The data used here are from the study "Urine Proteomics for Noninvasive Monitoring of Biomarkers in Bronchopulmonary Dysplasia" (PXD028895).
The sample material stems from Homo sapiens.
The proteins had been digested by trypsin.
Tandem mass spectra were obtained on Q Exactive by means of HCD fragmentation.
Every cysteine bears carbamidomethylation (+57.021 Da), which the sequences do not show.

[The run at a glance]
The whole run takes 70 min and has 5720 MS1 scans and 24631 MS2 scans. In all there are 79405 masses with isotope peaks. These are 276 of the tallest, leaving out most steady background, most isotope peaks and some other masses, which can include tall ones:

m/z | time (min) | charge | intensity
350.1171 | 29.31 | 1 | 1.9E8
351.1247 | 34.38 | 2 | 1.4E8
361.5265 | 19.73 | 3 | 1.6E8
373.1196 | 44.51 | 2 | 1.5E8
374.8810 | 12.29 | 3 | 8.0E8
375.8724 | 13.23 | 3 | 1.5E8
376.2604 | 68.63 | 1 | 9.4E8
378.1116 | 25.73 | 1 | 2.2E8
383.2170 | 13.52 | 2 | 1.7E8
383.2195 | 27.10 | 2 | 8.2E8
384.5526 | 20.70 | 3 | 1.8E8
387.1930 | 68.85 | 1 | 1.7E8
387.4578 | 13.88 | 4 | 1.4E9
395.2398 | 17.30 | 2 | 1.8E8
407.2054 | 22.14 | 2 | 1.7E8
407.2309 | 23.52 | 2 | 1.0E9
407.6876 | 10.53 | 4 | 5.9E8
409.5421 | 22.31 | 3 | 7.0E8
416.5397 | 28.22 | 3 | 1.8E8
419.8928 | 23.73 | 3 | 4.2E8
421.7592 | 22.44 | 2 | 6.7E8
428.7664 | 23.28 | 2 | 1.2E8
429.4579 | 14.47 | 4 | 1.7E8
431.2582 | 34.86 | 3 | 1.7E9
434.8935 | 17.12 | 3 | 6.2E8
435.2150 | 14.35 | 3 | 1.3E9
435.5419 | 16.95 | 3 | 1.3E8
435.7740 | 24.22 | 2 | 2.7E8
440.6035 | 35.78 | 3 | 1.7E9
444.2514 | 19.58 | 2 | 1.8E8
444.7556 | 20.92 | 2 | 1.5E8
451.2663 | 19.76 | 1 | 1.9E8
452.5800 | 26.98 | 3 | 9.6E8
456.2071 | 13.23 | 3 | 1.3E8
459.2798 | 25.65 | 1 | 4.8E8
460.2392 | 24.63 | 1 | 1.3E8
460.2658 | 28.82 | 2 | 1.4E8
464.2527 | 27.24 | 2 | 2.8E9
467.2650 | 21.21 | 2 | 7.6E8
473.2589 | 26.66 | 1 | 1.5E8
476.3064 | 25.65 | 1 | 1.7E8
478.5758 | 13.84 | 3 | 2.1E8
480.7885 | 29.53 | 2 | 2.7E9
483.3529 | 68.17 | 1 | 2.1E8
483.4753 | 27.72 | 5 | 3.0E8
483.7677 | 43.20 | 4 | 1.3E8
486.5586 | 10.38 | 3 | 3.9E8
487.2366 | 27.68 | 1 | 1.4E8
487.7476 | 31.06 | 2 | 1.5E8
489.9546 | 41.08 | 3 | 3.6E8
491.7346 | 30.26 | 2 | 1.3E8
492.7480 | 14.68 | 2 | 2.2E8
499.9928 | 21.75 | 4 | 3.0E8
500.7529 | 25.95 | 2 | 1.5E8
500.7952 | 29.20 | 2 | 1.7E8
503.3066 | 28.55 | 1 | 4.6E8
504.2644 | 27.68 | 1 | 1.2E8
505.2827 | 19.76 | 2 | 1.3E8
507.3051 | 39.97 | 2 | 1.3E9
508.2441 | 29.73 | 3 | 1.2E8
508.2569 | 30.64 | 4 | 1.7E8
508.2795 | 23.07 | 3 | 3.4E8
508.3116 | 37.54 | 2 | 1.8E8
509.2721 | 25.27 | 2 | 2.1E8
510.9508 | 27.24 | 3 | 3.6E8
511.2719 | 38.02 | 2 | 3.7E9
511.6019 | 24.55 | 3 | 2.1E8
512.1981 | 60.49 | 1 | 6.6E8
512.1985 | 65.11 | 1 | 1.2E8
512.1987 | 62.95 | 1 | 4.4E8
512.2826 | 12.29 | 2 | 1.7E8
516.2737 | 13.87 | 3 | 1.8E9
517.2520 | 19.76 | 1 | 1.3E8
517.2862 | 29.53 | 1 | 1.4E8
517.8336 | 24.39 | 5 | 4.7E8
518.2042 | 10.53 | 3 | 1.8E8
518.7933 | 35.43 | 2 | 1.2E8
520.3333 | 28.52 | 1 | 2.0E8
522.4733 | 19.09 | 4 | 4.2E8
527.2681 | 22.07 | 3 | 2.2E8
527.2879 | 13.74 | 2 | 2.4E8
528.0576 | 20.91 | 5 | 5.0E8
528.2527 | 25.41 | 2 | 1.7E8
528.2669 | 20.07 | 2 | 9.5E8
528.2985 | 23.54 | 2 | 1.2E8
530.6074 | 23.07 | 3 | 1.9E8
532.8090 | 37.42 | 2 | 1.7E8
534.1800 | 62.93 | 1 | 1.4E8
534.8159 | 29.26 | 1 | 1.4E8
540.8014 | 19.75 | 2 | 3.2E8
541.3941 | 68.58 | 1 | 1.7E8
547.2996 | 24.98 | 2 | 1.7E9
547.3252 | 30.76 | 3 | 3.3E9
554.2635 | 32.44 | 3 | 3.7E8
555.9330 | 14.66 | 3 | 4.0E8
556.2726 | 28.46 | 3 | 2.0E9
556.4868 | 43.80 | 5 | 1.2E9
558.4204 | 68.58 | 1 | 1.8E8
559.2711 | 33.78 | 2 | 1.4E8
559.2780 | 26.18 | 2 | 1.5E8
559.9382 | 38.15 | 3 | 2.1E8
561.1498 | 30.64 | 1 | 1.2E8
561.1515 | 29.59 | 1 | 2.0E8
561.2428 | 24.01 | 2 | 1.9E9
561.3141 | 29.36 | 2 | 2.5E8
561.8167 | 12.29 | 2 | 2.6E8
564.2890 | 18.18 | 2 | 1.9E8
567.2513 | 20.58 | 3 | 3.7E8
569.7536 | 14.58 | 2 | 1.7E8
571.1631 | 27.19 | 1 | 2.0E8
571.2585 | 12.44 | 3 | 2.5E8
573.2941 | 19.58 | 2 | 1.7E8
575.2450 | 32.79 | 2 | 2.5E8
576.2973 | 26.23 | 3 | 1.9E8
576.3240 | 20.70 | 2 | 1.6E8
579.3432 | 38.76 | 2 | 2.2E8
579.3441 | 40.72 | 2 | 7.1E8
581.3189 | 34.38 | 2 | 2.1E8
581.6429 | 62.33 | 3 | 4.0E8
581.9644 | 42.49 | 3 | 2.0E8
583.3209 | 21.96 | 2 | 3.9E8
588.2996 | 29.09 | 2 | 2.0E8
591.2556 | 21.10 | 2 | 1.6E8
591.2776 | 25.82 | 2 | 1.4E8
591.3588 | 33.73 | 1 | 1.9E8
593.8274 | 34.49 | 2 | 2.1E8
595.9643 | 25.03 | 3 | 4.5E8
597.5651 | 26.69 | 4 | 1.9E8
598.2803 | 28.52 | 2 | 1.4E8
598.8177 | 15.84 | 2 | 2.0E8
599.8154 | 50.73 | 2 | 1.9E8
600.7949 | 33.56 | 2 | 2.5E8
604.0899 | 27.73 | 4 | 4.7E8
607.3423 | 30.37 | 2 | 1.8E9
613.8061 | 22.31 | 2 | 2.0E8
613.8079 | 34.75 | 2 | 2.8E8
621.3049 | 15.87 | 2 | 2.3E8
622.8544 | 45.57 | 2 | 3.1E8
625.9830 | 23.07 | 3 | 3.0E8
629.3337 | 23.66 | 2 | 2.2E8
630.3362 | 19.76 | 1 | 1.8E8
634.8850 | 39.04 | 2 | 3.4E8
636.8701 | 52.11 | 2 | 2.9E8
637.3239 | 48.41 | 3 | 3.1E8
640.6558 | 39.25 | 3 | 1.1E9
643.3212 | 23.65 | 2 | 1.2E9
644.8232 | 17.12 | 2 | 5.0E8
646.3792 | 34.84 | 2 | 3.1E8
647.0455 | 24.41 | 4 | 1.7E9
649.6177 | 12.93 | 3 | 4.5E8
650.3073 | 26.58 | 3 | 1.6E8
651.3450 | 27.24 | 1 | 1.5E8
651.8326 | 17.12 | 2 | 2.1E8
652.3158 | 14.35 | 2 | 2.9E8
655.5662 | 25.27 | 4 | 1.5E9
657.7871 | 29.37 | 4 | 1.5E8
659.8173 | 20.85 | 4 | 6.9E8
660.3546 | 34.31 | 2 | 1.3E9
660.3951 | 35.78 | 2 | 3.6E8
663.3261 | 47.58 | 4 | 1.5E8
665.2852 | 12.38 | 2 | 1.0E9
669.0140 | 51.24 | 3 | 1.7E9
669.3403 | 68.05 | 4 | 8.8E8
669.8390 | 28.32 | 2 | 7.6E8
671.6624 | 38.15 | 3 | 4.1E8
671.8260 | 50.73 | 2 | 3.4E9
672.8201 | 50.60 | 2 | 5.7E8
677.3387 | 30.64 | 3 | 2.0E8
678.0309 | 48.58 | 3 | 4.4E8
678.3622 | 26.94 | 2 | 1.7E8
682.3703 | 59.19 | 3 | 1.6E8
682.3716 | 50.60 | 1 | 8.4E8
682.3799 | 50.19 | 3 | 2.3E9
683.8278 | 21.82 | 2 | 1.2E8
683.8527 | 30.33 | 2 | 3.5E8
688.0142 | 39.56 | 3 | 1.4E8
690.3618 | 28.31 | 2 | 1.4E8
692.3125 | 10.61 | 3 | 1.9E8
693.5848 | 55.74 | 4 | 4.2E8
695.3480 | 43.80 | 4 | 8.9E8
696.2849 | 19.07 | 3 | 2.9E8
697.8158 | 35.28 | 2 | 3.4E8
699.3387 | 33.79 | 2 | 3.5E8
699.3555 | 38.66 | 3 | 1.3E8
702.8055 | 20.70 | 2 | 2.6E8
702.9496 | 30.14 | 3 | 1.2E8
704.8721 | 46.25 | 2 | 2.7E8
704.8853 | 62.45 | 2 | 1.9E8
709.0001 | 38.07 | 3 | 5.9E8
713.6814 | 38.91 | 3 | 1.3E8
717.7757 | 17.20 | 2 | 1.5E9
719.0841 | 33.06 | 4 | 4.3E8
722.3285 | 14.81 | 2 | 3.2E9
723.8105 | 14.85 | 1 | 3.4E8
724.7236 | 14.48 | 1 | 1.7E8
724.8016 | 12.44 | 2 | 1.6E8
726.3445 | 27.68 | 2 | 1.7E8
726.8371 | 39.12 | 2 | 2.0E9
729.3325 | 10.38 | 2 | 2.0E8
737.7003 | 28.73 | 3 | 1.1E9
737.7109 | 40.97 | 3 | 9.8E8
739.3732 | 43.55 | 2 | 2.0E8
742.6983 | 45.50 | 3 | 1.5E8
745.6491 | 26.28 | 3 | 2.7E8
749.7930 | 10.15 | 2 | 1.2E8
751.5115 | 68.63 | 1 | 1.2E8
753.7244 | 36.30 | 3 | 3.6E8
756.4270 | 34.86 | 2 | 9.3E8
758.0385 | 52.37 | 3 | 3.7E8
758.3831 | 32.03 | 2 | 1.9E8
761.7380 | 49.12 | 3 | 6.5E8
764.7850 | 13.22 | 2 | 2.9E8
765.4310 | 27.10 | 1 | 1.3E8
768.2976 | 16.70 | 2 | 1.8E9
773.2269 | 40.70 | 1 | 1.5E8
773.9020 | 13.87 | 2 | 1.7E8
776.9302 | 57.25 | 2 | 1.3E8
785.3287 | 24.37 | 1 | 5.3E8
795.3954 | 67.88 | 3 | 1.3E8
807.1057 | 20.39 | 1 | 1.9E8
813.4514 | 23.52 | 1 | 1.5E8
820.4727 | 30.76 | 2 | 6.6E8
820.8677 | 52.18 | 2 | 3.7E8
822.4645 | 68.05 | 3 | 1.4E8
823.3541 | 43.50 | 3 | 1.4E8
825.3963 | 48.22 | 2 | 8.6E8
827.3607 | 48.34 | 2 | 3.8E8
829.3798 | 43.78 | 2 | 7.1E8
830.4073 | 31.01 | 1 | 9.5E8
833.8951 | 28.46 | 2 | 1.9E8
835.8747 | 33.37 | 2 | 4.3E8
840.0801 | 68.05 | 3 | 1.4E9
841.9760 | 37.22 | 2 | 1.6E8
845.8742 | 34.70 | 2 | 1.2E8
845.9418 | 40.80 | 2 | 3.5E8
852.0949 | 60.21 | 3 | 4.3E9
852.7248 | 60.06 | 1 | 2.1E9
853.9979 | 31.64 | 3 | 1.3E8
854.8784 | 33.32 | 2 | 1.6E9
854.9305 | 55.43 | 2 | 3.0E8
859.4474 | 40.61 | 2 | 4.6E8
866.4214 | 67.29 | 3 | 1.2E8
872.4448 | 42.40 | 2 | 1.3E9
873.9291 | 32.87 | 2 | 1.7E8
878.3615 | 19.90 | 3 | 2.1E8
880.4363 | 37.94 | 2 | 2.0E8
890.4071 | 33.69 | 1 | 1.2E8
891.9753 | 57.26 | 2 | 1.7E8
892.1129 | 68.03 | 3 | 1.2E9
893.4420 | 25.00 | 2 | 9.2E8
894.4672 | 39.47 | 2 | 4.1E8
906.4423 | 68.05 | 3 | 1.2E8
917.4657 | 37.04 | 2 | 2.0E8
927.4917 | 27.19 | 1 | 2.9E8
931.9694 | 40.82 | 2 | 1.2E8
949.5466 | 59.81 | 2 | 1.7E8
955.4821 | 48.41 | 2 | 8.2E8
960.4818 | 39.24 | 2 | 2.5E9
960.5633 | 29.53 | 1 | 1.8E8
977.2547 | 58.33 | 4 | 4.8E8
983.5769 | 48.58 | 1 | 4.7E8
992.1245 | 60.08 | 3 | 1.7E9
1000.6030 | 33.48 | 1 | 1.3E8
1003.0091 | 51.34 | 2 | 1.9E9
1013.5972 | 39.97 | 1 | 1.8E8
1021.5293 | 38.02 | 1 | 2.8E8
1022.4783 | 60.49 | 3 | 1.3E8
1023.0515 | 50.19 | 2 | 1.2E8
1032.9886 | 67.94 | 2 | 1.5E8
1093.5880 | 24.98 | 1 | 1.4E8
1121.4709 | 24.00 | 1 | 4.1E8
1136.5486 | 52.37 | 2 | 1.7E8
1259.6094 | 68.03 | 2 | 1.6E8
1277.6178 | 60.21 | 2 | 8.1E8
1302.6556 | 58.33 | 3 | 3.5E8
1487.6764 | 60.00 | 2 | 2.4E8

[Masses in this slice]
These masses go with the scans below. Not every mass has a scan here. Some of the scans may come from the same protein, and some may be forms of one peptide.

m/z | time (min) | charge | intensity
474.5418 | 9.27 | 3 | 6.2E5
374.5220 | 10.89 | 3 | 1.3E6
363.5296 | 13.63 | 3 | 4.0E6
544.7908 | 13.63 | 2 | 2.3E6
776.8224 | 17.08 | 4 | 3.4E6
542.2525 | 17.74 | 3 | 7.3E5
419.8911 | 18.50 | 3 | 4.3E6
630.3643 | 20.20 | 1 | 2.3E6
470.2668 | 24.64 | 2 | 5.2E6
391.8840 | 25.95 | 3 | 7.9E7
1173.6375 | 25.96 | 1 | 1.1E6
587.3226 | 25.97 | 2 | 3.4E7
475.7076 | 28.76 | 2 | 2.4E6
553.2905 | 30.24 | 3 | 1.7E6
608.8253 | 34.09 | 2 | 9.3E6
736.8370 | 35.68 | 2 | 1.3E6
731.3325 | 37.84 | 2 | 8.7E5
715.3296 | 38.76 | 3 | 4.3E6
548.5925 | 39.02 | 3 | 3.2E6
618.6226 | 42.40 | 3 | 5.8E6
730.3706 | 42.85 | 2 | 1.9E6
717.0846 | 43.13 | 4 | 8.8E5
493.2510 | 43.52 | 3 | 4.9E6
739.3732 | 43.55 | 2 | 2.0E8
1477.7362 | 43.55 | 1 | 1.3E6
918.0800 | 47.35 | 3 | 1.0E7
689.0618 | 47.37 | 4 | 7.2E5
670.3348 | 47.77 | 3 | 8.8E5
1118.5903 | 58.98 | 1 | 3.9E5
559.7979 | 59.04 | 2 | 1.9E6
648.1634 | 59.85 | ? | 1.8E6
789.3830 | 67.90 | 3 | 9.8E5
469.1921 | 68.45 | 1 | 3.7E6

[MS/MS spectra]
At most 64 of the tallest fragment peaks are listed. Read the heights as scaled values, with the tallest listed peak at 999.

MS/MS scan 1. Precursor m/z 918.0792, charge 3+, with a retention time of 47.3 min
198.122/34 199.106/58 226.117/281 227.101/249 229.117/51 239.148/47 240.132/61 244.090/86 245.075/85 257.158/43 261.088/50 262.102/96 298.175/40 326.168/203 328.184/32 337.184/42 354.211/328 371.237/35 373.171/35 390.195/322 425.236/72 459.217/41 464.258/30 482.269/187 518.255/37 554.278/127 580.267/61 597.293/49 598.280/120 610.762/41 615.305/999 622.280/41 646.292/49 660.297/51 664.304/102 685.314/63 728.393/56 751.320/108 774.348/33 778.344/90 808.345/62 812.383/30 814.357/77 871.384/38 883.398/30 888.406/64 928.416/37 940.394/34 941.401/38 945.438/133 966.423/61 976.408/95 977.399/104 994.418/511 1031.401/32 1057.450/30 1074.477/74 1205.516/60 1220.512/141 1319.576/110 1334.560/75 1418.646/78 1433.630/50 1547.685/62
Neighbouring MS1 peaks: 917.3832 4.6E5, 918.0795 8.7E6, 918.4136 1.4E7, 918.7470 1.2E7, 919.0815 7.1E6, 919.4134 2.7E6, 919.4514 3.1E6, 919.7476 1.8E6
Putative peptide: DTNKYEGWPEVVEMEGCIPQKQD, probability 0.99
Source protein: Protein FAM3C (FAM3C, Q92520)
Marked peaks: 262.102 y2; 390.195 y3; 518.255 y4; 615.305 y5; 728.393 y6; 945.438 y8; 1074.477 y9; 1205.516 y10; 1334.560 y11; 1433.630 y12; 459.217 b4; 622.280 b5; 751.320 b6; 808.345 b7; 994.418 b8; 1220.512 b10; 610.762 b10++; 1319.576 b11; 660.297 b11++; 1418.646 b12; 1547.685 b13; 774.348 b13++; 244.090 y2-H2O; 245.075 y2-NH3; 373.171 y3-NH3; 597.293 y5-H2O; 598.280 y5-NH3; 871.384 y7-NH3; 928.416 y8-NH3; 1057.450 y9-NH3; 976.408 b8-H2O; 977.399 b8-NH3; 966.423 a8; 198.122 PQ-CO internal; 199.106 PE-CO internal; 226.117 PQ internal; 227.101 PE internal; 229.117 EV internal; 257.158 QK internal; 261.088 EM internal; 326.168 PEV internal; 328.184 EVV internal; 354.211 PQK internal; 425.236 PEVV internal; 482.269 PQKQ internal; 554.278 PEVVE internal; 685.314 PEVVEM internal

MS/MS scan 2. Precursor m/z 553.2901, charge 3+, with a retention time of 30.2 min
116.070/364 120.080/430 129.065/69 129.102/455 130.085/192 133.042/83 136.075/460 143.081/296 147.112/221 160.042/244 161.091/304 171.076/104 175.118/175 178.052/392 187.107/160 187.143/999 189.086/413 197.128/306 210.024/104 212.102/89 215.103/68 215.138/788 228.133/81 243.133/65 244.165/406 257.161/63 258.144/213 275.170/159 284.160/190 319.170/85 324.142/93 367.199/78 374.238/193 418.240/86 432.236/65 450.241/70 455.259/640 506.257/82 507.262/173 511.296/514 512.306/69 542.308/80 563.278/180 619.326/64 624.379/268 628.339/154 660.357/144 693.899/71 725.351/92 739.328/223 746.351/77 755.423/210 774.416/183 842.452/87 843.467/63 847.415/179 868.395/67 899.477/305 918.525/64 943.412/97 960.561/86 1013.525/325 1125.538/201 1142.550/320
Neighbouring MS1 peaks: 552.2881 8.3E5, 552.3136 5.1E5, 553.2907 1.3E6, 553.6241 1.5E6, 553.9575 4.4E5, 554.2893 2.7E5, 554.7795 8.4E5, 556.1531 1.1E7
Putative peptide: STITLENGSMIHVQK, probability 0.99
Source protein: Fatty acid-binding protein 9 (FABP9, Q0Z7S8)
Marked peaks: 147.112 y1; 275.170 y2; 374.238 y3; 511.296 y4; 624.379 y5; 755.423 y6; 842.452 y7; 899.477 y8; 450.241 y8++; 1013.525 y9; 507.262 y9++; 1142.550 y10; 189.086 b2; 129.102 y1-H2O; 130.085 y1-NH3; 257.161 y2-H2O; 258.144 y2-NH3; 1125.538 y10-NH3; 563.278 y10-NH3++; 619.326 y11-H2O++; 171.076 b2-H2O; 284.160 b3-H2O; 161.091 a2

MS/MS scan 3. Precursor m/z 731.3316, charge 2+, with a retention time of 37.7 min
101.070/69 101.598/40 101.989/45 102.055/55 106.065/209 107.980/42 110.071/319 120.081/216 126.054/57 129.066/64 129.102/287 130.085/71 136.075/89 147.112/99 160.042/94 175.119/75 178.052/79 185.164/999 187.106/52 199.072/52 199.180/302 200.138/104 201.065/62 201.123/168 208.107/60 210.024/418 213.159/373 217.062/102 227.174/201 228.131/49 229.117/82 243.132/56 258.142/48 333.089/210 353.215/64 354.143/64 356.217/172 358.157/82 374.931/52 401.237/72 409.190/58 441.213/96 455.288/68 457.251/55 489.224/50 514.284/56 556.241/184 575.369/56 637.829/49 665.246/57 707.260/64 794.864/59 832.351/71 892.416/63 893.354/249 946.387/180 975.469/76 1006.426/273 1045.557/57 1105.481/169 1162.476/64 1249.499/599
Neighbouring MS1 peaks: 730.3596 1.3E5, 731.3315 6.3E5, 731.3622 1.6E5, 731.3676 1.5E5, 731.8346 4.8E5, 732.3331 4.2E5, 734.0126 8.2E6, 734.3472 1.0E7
Putative peptide: LVSSENFEDYMK, probability 0.99
Source protein: Fatty acid-binding protein 9 (FABP9, Q0Z7S8)
Marked peaks: 147.112 y1; 441.213 y3; 556.241 y4; 832.351 y6; 946.387 y7; 1162.476 y9; 1249.499 y10; 213.159 b2; 129.102 y1-H2O; 130.085 y1-NH3; 185.164 a2; 102.055 immonium E; 120.081 immonium F; 136.075 immonium Y
Likely interfering peptide: LLEVISVCDCPR (2+, m/z 730.87): 175.119 y1; 227.174 b2; 356.217 b3; 455.288 b4; 707.260 y5; 893.354 y7

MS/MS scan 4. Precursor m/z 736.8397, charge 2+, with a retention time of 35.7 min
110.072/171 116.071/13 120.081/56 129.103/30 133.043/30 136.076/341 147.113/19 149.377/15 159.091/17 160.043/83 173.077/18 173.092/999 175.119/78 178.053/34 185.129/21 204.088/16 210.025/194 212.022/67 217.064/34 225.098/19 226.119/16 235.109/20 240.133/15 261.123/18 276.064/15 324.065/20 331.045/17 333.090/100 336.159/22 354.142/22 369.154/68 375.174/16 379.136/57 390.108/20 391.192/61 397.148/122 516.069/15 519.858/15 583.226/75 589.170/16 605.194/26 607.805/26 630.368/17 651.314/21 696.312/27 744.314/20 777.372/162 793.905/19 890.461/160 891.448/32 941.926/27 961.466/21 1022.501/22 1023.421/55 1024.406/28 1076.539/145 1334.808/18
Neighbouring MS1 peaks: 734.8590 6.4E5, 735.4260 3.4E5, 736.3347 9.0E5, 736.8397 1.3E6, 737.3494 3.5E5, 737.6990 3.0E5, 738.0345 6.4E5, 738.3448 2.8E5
Putative peptide: (+43.01)-ESHWIGLTDSER, probability 0.35
Source protein: Collectin-12 (COLEC12, Q5KU26), if the peptide is right
Marked peaks: 175.119 y1; 391.192 y3; 777.372 y7; 890.461 y8; 1076.539 y9; 397.148 b3; 583.226 b4; 696.312 b5; 379.136 b3-H2O; 369.154 a3; 110.072 immonium H; 159.091 immonium W

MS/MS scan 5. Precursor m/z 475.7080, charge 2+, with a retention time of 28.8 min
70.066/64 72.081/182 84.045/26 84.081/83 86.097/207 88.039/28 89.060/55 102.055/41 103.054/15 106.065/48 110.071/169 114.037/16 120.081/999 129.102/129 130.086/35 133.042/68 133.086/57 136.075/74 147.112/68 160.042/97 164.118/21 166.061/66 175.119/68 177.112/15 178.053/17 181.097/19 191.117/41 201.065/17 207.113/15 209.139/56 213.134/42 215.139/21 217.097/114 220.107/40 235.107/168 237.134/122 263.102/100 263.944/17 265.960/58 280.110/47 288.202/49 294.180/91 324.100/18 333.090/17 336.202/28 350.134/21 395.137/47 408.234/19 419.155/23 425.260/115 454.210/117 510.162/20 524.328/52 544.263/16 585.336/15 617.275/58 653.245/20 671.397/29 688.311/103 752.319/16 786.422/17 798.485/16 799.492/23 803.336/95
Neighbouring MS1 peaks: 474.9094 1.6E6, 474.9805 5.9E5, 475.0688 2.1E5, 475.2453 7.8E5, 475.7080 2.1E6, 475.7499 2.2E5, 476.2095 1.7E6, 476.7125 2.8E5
Putative peptide: FDAYCFK, probability 0.99
Source protein: Versican core protein (VCAN, P13611)
Marked peaks: 147.112 y1; 294.180 y2; 454.210 y3; 617.275 y4; 688.311 y5; 803.336 y6; 263.102 b2; 129.102 y1-H2O; 130.086 y1-NH3; 235.107 a2; 324.100 YC internal; 350.134 DAY internal; 395.137 AYC internal; 510.162 DAYC internal; 84.081 immonium K-NH3; 88.039 immonium D; 120.081 immonium F; 133.042 immonium C(cam); 136.075 immonium Y

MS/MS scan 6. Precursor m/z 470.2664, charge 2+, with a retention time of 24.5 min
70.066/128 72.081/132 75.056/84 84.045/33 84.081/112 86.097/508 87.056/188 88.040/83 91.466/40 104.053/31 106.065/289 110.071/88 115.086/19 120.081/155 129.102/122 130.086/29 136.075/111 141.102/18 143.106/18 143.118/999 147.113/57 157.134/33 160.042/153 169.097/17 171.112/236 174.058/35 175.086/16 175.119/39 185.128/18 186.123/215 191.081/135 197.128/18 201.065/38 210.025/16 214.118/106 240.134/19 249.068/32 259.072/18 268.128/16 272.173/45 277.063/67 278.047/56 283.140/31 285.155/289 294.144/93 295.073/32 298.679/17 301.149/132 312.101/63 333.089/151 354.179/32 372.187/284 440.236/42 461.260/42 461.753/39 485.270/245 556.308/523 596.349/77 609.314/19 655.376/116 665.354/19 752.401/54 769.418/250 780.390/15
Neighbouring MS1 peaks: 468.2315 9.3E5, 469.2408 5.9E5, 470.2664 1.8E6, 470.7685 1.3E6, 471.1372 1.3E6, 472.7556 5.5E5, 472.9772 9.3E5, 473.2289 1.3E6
Putative peptide: GINVALAN(-17.03)GK, probability 0.70
Source protein: Protein FAM3C (FAM3C, Q92520), if the peptide is right
Marked peaks: 147.113 y1; 301.149 y3; 372.187 y4; 485.270 y5; 556.308 y6; 655.376 y7; 769.418 y8; 171.112 b2; 285.155 b3; 129.102 y1-H2O; 130.086 y1-NH3; 186.123 y2-H2O; 283.140 y3-H2O; 354.179 y4-H2O; 268.128 b3-NH3; 143.118 a2; 461.260 prec-H2O++; 461.753 prec-NH3++; 157.134 AL-CO internal; 185.128 AL internal; 214.118 NV internal; 72.081 immonium V; 84.081 immonium K-NH3; 86.097 immonium L/I; 87.056 immonium N

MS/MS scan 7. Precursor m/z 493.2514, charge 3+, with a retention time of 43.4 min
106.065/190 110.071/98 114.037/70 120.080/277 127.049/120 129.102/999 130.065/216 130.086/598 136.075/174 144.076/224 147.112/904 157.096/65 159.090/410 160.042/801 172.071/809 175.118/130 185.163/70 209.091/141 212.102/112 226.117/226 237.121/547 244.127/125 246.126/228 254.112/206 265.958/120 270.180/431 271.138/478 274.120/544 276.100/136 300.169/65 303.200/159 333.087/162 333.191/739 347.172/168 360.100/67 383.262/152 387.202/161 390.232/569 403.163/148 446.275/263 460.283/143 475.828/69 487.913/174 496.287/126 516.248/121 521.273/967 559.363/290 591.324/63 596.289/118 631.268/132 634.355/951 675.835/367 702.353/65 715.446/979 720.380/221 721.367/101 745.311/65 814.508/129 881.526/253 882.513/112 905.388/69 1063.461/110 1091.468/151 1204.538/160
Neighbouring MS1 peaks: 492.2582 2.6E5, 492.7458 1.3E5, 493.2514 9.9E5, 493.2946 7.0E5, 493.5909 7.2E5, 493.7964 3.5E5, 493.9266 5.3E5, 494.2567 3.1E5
Putative peptide: ICLEDNVLMSGVK, probability 0.99
Source protein: Protein FAM3C (FAM3C, Q92520)
Marked peaks: 147.112 y1; 303.200 y3; 390.232 y4; 521.273 y5; 634.355 y6; 274.120 b2; 387.202 b3; 516.248 b4; 631.268 b5; 745.311 b6; 129.102 y1-H2O; 130.086 y1-NH3; 246.126 a2; 226.117 SGV-H2O internal; 244.127 SGV internal; 276.100 MSG internal; 403.163 CLE internal

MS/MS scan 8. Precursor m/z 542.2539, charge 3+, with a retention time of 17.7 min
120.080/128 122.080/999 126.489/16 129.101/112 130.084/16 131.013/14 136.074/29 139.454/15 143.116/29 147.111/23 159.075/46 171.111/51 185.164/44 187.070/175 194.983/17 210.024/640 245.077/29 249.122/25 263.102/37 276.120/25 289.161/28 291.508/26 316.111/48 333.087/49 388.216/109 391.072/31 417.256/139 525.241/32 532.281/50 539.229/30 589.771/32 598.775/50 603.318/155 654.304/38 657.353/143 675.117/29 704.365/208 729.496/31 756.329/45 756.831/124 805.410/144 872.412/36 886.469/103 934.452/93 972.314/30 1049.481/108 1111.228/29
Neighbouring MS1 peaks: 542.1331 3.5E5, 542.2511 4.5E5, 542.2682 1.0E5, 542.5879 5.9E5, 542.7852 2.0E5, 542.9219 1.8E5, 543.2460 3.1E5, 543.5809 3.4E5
Putative peptide: LGEEFDETTADNRK, probability 0.99
Source protein: Fatty acid-binding protein 9 (FABP9, Q0Z7S8)
Marked peaks: 147.111 y1; 417.256 y3; 532.281 y4; 603.318 y5; 704.365 y6; 805.410 y7; 934.452 y8; 1049.481 y9; 525.241 y9++; 598.775 y10++; 756.329 y13++; 171.111 b2; 129.101 y1-H2O; 130.084 y1-NH3; 589.771 y10-H2O++; 143.116 a2; 316.111 GEE internal; 120.080 immonium F

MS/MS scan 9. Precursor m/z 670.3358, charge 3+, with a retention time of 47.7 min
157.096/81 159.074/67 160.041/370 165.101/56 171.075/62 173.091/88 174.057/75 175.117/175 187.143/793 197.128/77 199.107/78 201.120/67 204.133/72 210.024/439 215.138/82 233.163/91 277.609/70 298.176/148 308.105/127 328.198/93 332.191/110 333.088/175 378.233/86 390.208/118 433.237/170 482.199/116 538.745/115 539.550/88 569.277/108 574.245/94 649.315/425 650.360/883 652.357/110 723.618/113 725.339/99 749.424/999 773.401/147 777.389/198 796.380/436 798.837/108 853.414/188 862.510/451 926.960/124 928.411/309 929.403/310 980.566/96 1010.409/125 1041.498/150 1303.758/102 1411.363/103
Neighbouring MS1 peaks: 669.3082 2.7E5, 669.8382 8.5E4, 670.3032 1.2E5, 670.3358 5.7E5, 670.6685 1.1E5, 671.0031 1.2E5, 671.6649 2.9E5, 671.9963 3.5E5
Putative peptide: (+43.01)-LFCEDKSSHLVFINTR, probability 0.85
Source protein: Collectin-12 (COLEC12, Q5KU26)
Marked peaks: 175.117 y1; 390.208 y3; 650.360 y5; 749.424 y6; 862.510 y7; 773.401 y13++; 853.414 y14++; 569.277 y14+++; 926.960 y15++; 157.096 b1; 1010.409 b8; 574.245 b9++

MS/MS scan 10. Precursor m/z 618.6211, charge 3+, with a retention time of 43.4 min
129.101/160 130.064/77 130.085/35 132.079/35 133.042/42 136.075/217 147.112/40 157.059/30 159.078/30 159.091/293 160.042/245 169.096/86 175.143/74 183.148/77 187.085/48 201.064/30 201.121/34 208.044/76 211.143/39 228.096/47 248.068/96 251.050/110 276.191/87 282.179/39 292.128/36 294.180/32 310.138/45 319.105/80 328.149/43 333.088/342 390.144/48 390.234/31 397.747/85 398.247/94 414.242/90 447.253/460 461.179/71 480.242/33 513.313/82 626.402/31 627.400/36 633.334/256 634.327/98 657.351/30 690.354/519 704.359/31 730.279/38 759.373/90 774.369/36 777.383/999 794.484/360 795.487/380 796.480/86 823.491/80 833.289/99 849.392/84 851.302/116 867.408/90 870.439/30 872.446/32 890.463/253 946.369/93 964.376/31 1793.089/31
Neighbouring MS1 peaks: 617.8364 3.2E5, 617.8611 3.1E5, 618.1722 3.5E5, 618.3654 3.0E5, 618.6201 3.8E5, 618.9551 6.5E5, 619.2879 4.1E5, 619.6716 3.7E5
Putative peptide: unknown

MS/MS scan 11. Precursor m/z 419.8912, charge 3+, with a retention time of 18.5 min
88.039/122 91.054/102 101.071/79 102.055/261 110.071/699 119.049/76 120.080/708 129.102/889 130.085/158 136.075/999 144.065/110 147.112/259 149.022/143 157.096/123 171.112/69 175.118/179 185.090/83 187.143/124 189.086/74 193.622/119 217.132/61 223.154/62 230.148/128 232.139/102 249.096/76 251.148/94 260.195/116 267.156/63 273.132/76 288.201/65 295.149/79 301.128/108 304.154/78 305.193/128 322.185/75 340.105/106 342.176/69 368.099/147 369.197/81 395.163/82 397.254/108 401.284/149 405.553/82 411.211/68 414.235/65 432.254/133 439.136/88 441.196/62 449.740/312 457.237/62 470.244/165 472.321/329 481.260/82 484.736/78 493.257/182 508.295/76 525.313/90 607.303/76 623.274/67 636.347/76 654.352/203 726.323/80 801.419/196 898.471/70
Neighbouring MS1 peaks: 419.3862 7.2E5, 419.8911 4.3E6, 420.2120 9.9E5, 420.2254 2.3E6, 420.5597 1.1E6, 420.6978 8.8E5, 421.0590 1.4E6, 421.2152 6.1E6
Putative peptide: (+43.01)-TKSPFEQHIK, probability 0.80; TK(+43.01)SPFEQHIK, probability 0.05
Source protein: Protein FAM3C (FAM3C, Q92520)
Marked peaks for the first candidate: 147.112 y1; 260.195 y2; 397.254 y3; 525.313 y4; 654.352 y5; 801.419 y6; 898.471 y7; 449.740 y7++; 493.257 y8++; 457.237 b4; 129.102 y1-H2O; 130.085 y1-NH3; 636.347 y5-H2O; 342.176 b3-H2O; 395.163 EQH internal; 101.071 immonium Q; 102.055 immonium E; 110.071 immonium H; 120.080 immonium F

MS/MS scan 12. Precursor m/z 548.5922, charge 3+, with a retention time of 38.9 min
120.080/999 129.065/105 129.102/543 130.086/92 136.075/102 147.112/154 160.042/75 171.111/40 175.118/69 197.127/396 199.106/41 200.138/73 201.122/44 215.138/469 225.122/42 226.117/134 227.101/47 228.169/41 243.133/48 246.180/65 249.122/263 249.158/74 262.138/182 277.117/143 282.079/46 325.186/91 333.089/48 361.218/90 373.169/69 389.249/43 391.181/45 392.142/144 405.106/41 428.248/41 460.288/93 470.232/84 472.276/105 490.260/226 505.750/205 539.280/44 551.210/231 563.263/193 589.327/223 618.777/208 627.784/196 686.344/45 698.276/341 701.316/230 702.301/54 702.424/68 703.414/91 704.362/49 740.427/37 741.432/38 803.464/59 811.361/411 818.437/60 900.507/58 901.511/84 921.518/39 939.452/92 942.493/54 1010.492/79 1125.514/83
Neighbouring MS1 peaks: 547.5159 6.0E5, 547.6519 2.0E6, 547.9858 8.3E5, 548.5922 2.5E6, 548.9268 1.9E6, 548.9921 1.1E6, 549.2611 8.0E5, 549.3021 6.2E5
Putative peptide: EIFEDAKLFCEDK, probability 0.99
Source protein: Collectin-12 (COLEC12, Q5KU26)
Marked peaks: 147.112 y1; 262.138 y2; 391.181 y3; 551.210 y4; 698.276 y5; 811.361 y6; 939.452 y7; 470.232 y7++; 1010.492 y8; 505.750 y8++; 1125.514 y9; 563.263 y9++; 627.784 y10++; 701.316 y11++; 243.133 b2; 129.102 y1-H2O; 130.086 y1-NH3; 373.169 y3-H2O; 225.122 b2-H2O; 618.777 b10-NH3++; 215.138 a2; 200.138 AK internal; 249.122 FE-CO internal; 277.117 FE internal; 392.142 FED internal; 405.106 CED internal; 428.248 DAKL internal; 460.288 AKLF internal; 120.080 immonium F
Likely interfering peptide: KVPQVSTPTLVEVSR (3+, m/z 547.32): 175.118 y1; 228.169 b2; 361.218 y3; 490.260 y4; 589.327 y5; 740.427 b7; 900.507 y8

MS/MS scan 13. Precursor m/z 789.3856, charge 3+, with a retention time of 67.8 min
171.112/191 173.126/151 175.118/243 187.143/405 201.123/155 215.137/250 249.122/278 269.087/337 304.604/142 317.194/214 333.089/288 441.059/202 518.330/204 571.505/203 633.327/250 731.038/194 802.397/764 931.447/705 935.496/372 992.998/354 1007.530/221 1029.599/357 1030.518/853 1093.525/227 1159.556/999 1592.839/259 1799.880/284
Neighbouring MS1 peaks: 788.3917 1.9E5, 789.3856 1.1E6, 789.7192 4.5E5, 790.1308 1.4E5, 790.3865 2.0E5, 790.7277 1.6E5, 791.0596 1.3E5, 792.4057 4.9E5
Putative peptide: no confident match

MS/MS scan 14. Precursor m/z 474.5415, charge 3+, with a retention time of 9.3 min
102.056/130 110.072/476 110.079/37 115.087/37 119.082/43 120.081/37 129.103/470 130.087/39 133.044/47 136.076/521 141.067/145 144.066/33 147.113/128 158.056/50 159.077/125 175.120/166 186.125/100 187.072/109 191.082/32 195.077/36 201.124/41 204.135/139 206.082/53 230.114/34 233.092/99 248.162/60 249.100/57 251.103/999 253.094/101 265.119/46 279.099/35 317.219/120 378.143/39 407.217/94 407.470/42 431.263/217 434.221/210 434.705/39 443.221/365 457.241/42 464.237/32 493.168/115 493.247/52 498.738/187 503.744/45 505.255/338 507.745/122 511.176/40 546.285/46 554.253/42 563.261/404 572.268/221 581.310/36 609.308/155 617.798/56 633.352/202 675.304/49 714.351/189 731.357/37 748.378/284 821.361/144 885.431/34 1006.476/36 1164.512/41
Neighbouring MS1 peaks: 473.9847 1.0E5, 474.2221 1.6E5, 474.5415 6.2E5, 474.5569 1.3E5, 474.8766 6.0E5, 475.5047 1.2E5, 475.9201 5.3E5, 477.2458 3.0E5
Putative peptide: DYEEHDKACVR, probability 0.99
Source protein: Macrophage colony-stimulating factor 1 (CSF1, P09603)
Marked peaks: 175.120 y1; 434.221 y3; 505.255 y4; 633.352 y5; 748.378 y6; 885.431 y7; 443.221 y7++; 507.745 y8++; 572.268 y9++; 279.099 b2; 731.357 y6-NH3; 434.705 y7-NH3++; 498.738 y8-H2O++; 563.261 y9-H2O++; 251.103 a2; 253.094 HD internal; 102.056 immonium E; 110.072 immonium H; 133.044 immonium C(cam); 136.076 immonium Y

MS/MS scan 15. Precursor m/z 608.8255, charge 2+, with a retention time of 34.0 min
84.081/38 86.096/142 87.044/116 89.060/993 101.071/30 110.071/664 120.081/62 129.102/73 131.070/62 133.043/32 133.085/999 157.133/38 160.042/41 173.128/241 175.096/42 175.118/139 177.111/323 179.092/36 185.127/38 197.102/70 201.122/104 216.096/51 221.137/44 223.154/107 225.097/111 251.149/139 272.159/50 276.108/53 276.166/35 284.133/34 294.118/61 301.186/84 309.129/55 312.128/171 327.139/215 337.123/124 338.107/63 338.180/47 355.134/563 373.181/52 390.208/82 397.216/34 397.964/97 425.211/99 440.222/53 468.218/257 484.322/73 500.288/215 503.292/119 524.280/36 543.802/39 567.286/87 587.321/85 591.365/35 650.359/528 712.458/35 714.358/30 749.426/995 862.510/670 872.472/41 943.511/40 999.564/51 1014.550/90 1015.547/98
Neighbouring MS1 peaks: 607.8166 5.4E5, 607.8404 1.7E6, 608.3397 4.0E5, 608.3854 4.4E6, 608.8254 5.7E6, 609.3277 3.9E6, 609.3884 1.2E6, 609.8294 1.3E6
Compared with scan 9, this peptide measures about 792.35 Da lighter. Shared peaks include that scan's y1, y3, y5, y6 and y7.
Putative peptide: (+43.01)-SSHLVFINTR, probability 0.85
Source protein: Collectin-12 (COLEC12, Q5KU26)
Marked peaks: 175.118 y1; 276.166 y2; 390.208 y3; 503.292 y4; 650.359 y5; 749.426 y6; 862.510 y7; 999.564 y8; 500.288 y8++; 543.802 y9++; 355.134 b3; 468.218 b4; 567.286 b5; 714.358 b6; 373.181 y3-NH3; 337.123 b3-H2O; 327.139 a3; 440.222 a4; 197.102 SH-CO internal; 216.096 NT internal; 223.154 HL-CO internal; 225.097 SH internal; 251.149 HL internal; 338.180 SHL internal; 86.096 immonium L/I; 110.071 immonium H; 120.081 immonium F

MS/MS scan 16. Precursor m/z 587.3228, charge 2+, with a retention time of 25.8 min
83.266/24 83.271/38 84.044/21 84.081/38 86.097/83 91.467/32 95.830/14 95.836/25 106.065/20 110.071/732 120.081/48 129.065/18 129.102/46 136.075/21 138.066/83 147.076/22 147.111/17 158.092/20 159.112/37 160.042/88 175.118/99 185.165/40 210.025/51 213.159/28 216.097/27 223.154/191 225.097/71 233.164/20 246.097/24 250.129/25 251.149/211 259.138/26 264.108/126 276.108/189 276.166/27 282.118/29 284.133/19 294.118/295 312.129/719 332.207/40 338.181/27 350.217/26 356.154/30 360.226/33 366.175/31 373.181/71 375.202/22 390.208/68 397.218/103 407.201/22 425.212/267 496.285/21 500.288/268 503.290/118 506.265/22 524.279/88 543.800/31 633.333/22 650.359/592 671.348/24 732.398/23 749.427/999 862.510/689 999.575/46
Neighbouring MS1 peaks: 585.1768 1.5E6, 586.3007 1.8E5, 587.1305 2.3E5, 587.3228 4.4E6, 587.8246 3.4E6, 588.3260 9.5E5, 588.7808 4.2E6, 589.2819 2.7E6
Compared with scan 15, the neutral mass is about 43.01 Da lighter. The peaks in common include that scan's y3, y4, y5, y6, y7, y8, y8++ and y9++. Shifted by that mass: scan 15's b3 to 312.129, b4 to 425.212, b5 to 524.279, b6 to 671.348.
Putative peptide: SSHLVFINTR, probability 0.99
Source protein: Collectin-12 (COLEC12, Q5KU26)
Marked peaks: 175.118 y1; 276.166 y2; 390.208 y3; 503.290 y4; 650.359 y5; 749.427 y6; 862.510 y7; 999.575 y8; 500.288 y8++; 543.800 y9++; 312.129 b3; 425.212 b4; 524.279 b5; 671.348 b6; 158.092 y1-NH3; 259.138 y2-NH3; 373.181 y3-NH3; 633.333 y5-NH3; 732.398 y6-NH3; 294.118 b3-H2O; 407.201 b4-H2O; 506.265 b5-H2O; 147.076 a2; 284.133 a3; 397.218 a4; 496.285 a5; 185.165 LV-CO internal; 213.159 LV internal; 216.097 NT internal; 223.154 HL-CO internal; 225.097 SH internal; 251.149 HL internal; 338.181 SHL internal; 350.217 HLV internal; 360.226 LVF internal; 375.202 FIN internal; 86.097 immonium L/I; 110.071 immonium H; 120.081 immonium F

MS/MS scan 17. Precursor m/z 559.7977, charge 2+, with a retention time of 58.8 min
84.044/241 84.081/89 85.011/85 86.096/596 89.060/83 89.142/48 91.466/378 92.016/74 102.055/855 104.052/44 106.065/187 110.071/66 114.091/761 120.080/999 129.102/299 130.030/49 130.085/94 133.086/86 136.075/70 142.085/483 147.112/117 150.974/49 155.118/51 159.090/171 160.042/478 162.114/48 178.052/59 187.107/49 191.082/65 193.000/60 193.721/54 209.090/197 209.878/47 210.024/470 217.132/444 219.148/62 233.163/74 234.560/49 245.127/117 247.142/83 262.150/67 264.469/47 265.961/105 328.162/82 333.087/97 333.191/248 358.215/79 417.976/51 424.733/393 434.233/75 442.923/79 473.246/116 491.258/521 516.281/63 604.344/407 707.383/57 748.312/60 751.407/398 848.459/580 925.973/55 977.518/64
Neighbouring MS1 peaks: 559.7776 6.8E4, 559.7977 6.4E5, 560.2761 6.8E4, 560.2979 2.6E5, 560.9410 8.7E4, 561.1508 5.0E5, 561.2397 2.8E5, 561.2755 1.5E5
Putative peptide: (+42.01)-VEPFLGTWK, probability 0.99
Source protein: Fatty acid-binding protein 9 (FABP9, Q0Z7S8)
Marked peaks: 147.112 y1; 333.191 y2; 434.233 y3; 491.258 y4; 604.344 y5; 751.407 y6; 848.459 y7; 424.733 y7++; 142.085 b1; 129.102 y1-H2O; 130.085 y1-NH3; 473.246 y4-H2O; 114.091 a1; 217.132 PF-CO internal; 245.127 PF internal; 516.281 PFLGT internal; 84.044 immonium E-H2O; 84.081 immonium K-NH3; 86.096 immonium L/I; 102.055 immonium E; 120.080 immonium F; 159.090 immonium W

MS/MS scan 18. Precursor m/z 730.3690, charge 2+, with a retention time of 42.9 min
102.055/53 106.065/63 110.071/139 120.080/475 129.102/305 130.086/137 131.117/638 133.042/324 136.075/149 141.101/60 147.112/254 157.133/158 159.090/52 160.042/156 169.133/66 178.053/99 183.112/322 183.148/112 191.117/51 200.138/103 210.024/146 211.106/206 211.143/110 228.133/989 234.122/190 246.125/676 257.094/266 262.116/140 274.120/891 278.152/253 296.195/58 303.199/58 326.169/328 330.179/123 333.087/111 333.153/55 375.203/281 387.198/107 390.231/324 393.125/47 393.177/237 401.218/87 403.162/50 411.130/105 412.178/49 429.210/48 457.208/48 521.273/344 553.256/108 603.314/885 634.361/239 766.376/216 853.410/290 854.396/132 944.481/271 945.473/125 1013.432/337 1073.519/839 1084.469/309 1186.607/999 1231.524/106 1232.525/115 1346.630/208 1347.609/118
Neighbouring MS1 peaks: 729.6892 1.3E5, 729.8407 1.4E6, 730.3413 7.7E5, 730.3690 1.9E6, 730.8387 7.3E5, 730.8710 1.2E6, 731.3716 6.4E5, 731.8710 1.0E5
Compared with scan 7, the neutral mass is about 18.01 Da lighter. Shared peaks include that scan's b2, b3, y1, y3, y4, y5 and y6.
Putative peptide: ICLED(-18.01)NVLMSGVK, probability 0.85
Source protein: Protein FAM3C (FAM3C, Q92520)
Marked peaks: 147.112 y1; 303.199 y3; 390.231 y4; 521.273 y5; 634.361 y6; 944.481 y9; 1073.519 y10; 1186.607 y11; 1346.630 y12; 274.120 b2; 387.198 b3; 129.102 y1-H2O; 130.086 y1-NH3; 246.125 a2; 403.162 CLE internal; 102.055 immonium E; 133.042 immonium C(cam)

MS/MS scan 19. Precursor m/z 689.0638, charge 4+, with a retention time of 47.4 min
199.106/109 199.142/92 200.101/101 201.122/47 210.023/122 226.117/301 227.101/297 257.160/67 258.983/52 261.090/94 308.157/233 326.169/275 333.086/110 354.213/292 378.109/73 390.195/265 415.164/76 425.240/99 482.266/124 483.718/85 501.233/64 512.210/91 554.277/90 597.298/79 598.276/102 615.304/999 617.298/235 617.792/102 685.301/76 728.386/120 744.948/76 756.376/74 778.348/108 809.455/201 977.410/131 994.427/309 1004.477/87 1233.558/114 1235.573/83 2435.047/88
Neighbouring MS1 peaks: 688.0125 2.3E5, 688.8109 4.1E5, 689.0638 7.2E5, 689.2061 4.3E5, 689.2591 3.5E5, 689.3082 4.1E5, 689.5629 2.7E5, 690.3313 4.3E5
Putative peptide: DTNKYEGWPEVVEMEGCIPQKQD as its M+1 isotope, probability 0.60
Source protein: Protein FAM3C (FAM3C, Q92520), if the peptide is right
Marked peaks: 390.195 y3; 615.304 y5; 308.157 y5++; 728.386 y6; 994.427 b8; 501.233 y4-NH3; 597.298 y5-H2O; 598.276 y5-NH3; 326.169 PEV internal; 354.213 PQK internal; 482.266 PQKQ internal; 554.277 PEVVE internal

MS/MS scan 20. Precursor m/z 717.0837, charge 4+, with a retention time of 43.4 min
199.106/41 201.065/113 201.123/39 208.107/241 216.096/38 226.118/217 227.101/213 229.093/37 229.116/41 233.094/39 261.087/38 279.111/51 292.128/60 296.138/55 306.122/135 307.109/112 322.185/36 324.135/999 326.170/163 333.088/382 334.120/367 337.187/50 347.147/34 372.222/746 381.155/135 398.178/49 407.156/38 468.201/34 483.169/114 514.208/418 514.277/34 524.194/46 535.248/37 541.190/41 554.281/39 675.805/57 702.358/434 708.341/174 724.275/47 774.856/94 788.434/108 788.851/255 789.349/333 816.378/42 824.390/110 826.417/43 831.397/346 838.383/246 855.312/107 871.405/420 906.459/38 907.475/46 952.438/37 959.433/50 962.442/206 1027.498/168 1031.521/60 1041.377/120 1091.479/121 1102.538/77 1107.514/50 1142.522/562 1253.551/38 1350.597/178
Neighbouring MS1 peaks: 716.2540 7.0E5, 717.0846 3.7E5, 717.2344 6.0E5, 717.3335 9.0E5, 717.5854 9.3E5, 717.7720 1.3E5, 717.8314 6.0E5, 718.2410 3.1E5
Putative peptide: NNKDTNKYEGWPEVVEMEGCIPQK, probability 0.90
Source protein: Protein FAM3C (FAM3C, Q92520)
Marked peaks: 372.222 y3; 702.358 y6; 831.397 y7; 962.442 y8; 1091.479 y9; 229.093 b2; 1350.597 b11; 675.805 b11++; 788.851 b13++; 838.383 b14++; 952.438 b16++; 326.170 PEV internal; 535.248 NKYE internal; 554.281 PEVVE internal; 789.349 b13++ 13C

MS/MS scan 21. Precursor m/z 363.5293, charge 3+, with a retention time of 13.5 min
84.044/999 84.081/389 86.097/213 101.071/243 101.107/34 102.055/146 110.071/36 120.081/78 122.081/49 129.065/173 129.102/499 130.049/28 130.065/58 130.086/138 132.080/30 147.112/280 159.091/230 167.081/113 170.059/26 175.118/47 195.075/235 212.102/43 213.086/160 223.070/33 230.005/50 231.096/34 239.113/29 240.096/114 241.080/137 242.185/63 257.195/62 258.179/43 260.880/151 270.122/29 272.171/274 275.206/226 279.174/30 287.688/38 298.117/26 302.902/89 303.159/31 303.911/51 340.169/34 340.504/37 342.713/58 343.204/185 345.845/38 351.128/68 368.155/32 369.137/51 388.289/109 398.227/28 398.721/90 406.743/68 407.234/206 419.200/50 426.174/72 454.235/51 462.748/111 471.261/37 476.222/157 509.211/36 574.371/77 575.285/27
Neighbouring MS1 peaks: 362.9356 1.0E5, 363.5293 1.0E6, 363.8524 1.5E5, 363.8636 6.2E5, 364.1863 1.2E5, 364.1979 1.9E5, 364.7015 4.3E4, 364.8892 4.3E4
Putative peptide: EEQQWIKK, probability 0.99
Source protein: Collectin-12 (COLEC12, Q5KU26)
Marked peaks: 147.112 y1; 275.206 y2; 388.289 y3; 574.371 y4; 287.688 y4++; 129.102 y1-H2O; 130.086 y1-NH3; 257.195 y2-H2O; 258.179 y2-NH3; 279.174 y4-NH3++; 343.204 y5-NH3++; 407.234 y6-NH3++; 471.261 y7-H2O++; 241.080 b2-H2O; 369.137 b3-H2O; 102.055 a1; 231.096 a2; 84.044 immonium E-H2O; 84.081 immonium K-NH3; 86.097 immonium L/I; 101.071 immonium Q; 101.107 immonium K; 159.091 immonium W

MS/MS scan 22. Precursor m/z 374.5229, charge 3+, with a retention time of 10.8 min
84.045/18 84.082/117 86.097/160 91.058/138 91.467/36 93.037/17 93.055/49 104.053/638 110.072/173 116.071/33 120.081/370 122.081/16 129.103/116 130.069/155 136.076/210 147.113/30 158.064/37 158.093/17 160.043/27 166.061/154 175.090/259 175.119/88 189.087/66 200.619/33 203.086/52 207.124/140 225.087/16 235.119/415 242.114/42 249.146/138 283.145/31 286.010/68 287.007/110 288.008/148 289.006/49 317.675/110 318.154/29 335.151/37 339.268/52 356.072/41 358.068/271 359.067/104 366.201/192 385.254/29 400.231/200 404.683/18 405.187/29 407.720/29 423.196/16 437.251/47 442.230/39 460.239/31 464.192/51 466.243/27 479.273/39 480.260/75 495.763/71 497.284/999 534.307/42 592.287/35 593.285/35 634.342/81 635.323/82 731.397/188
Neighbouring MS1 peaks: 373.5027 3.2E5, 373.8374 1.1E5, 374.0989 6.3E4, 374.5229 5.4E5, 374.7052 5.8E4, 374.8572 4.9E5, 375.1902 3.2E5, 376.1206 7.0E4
Putative peptide: MASTPHPPGAR, probability 0.99
Source protein: Glutaminyl-peptide cyclotransferase (QPCT, Q16769)
Marked peaks: 175.119 y1; 400.231 y4; 200.619 y4++; 497.284 y5; 249.146 y5++; 634.342 y6; 317.675 y6++; 731.397 y7; 366.201 y7++; 460.239 y9++; 495.763 y10++; 203.086 b2; 158.093 y1-NH3; 480.260 y5-NH3; 407.720 y8-H2O++; 175.090 a2; 189.087 ST internal; 207.124 PH-CO internal; 235.119 PH internal; 423.196 STPH internal; 104.053 immonium M; 110.072 immonium H

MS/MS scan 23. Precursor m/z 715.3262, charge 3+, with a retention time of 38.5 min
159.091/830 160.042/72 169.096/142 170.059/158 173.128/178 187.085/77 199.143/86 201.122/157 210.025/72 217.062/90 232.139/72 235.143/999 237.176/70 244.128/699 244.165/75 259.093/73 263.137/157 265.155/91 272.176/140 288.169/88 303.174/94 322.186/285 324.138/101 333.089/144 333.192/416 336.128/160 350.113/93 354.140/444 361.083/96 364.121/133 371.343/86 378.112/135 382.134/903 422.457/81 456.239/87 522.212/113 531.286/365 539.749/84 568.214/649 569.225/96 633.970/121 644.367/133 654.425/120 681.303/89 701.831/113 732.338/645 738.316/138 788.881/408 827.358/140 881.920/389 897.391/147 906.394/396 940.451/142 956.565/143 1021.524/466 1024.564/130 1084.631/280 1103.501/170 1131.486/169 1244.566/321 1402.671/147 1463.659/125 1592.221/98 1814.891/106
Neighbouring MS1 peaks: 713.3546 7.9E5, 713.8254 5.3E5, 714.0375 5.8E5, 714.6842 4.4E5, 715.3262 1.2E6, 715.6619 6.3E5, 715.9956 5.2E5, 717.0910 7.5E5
Putative peptide: (+27.99)-ESHWIGLTDSERENEWK, probability 0.25; ES(+27.99)HWIGLTDSERENEWK, probability 0.10
Source protein: Collectin-12 (COLEC12, Q5KU26), if the peptide is right
Marked peaks for the first candidate: 333.192 y2; 1463.659 y12; 732.338 y12++; 788.881 y13++; 881.920 y14++; 633.970 y15+++; 382.134 b3; 568.214 b4; 681.303 b5; 738.316 b6; 906.394 b15++; 364.121 b3-H2O; 897.391 b15-H2O++; 354.140 a3; 159.091 immonium W

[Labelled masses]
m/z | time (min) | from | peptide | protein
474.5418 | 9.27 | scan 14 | DYEEHDKACVR | CSF1
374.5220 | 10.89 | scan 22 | MASTPHPPGAR | QPCT
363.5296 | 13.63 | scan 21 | EEQQWIKK | COLEC12
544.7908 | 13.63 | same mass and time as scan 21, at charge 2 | EEQQWIKK | COLEC12
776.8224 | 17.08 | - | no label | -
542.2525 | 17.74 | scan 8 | LGEEFDETTADNRK | FABP9
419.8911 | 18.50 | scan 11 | (+43.01)-TKSPFEQHIK (site uncertain) | FAM3C
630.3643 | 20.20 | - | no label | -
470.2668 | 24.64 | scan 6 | GINVALAN(-17.03)GK (uncertain) | FAM3C, if the peptide is right
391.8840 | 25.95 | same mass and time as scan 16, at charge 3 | SSHLVFINTR | COLEC12
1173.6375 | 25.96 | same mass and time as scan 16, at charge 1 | SSHLVFINTR | COLEC12
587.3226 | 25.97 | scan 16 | SSHLVFINTR | COLEC12
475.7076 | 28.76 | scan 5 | FDAYCFK | VCAN
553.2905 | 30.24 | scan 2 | STITLENGSMIHVQK | FABP9
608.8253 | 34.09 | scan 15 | (+43.01)-SSHLVFINTR | COLEC12
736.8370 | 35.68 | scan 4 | (+43.01)-ESHWIGLTDSER (only a guess) | COLEC12, if the peptide is right
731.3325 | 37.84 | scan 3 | LVSSENFEDYMK | FABP9
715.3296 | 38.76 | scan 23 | (+27.99)-ESHWIGLTDSERENEWK (only a guess) | COLEC12, if the peptide is right
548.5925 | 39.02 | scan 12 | EIFEDAKLFCEDK | COLEC12
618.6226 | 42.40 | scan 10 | no label | -
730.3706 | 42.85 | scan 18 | ICLED(-18.01)NVLMSGVK | FAM3C
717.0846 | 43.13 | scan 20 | NNKDTNKYEGWPEVVEMEGCIPQK | FAM3C
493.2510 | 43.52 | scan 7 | ICLEDNVLMSGVK | FAM3C
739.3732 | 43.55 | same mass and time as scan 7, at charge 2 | ICLEDNVLMSGVK | FAM3C
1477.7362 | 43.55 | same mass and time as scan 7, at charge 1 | ICLEDNVLMSGVK | FAM3C
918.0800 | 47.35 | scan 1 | DTNKYEGWPEVVEMEGCIPQKQD | FAM3C
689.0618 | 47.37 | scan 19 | DTNKYEGWPEVVEMEGCIPQKQD as its M+1 isotope (uncertain) | FAM3C, if the peptide is right
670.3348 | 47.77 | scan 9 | (+43.01)-LFCEDKSSHLVFINTR | COLEC12
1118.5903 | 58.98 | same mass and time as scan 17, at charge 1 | (+42.01)-VEPFLGTWK | FABP9
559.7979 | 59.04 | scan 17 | (+42.01)-VEPFLGTWK | FABP9
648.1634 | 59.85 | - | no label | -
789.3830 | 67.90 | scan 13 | no label | -
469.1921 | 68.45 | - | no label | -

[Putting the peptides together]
- Scans 1, 7, 11, 18 and 20: 4 peptides of Protein FAM3C (FAM3C, Q92520). These scans cover residues 85-97 and 192-227 of its 227 residues. Scans 6 and 19 may belong here too.
- Scans 2, 3, 8 and 17: 4 peptides of Fatty acid-binding protein 9 (FABP9, Q0Z7S8). These scans cover residues 2-22, 67-80 and 83-97 of its 132 residues.
- Scans 9, 12, 15, 16 and 21: 4 peptides of Collectin-12 (COLEC12, Q5KU26). These scans cover residues 626-656 of its 742 residues. Scans 4 and 23 may belong here too.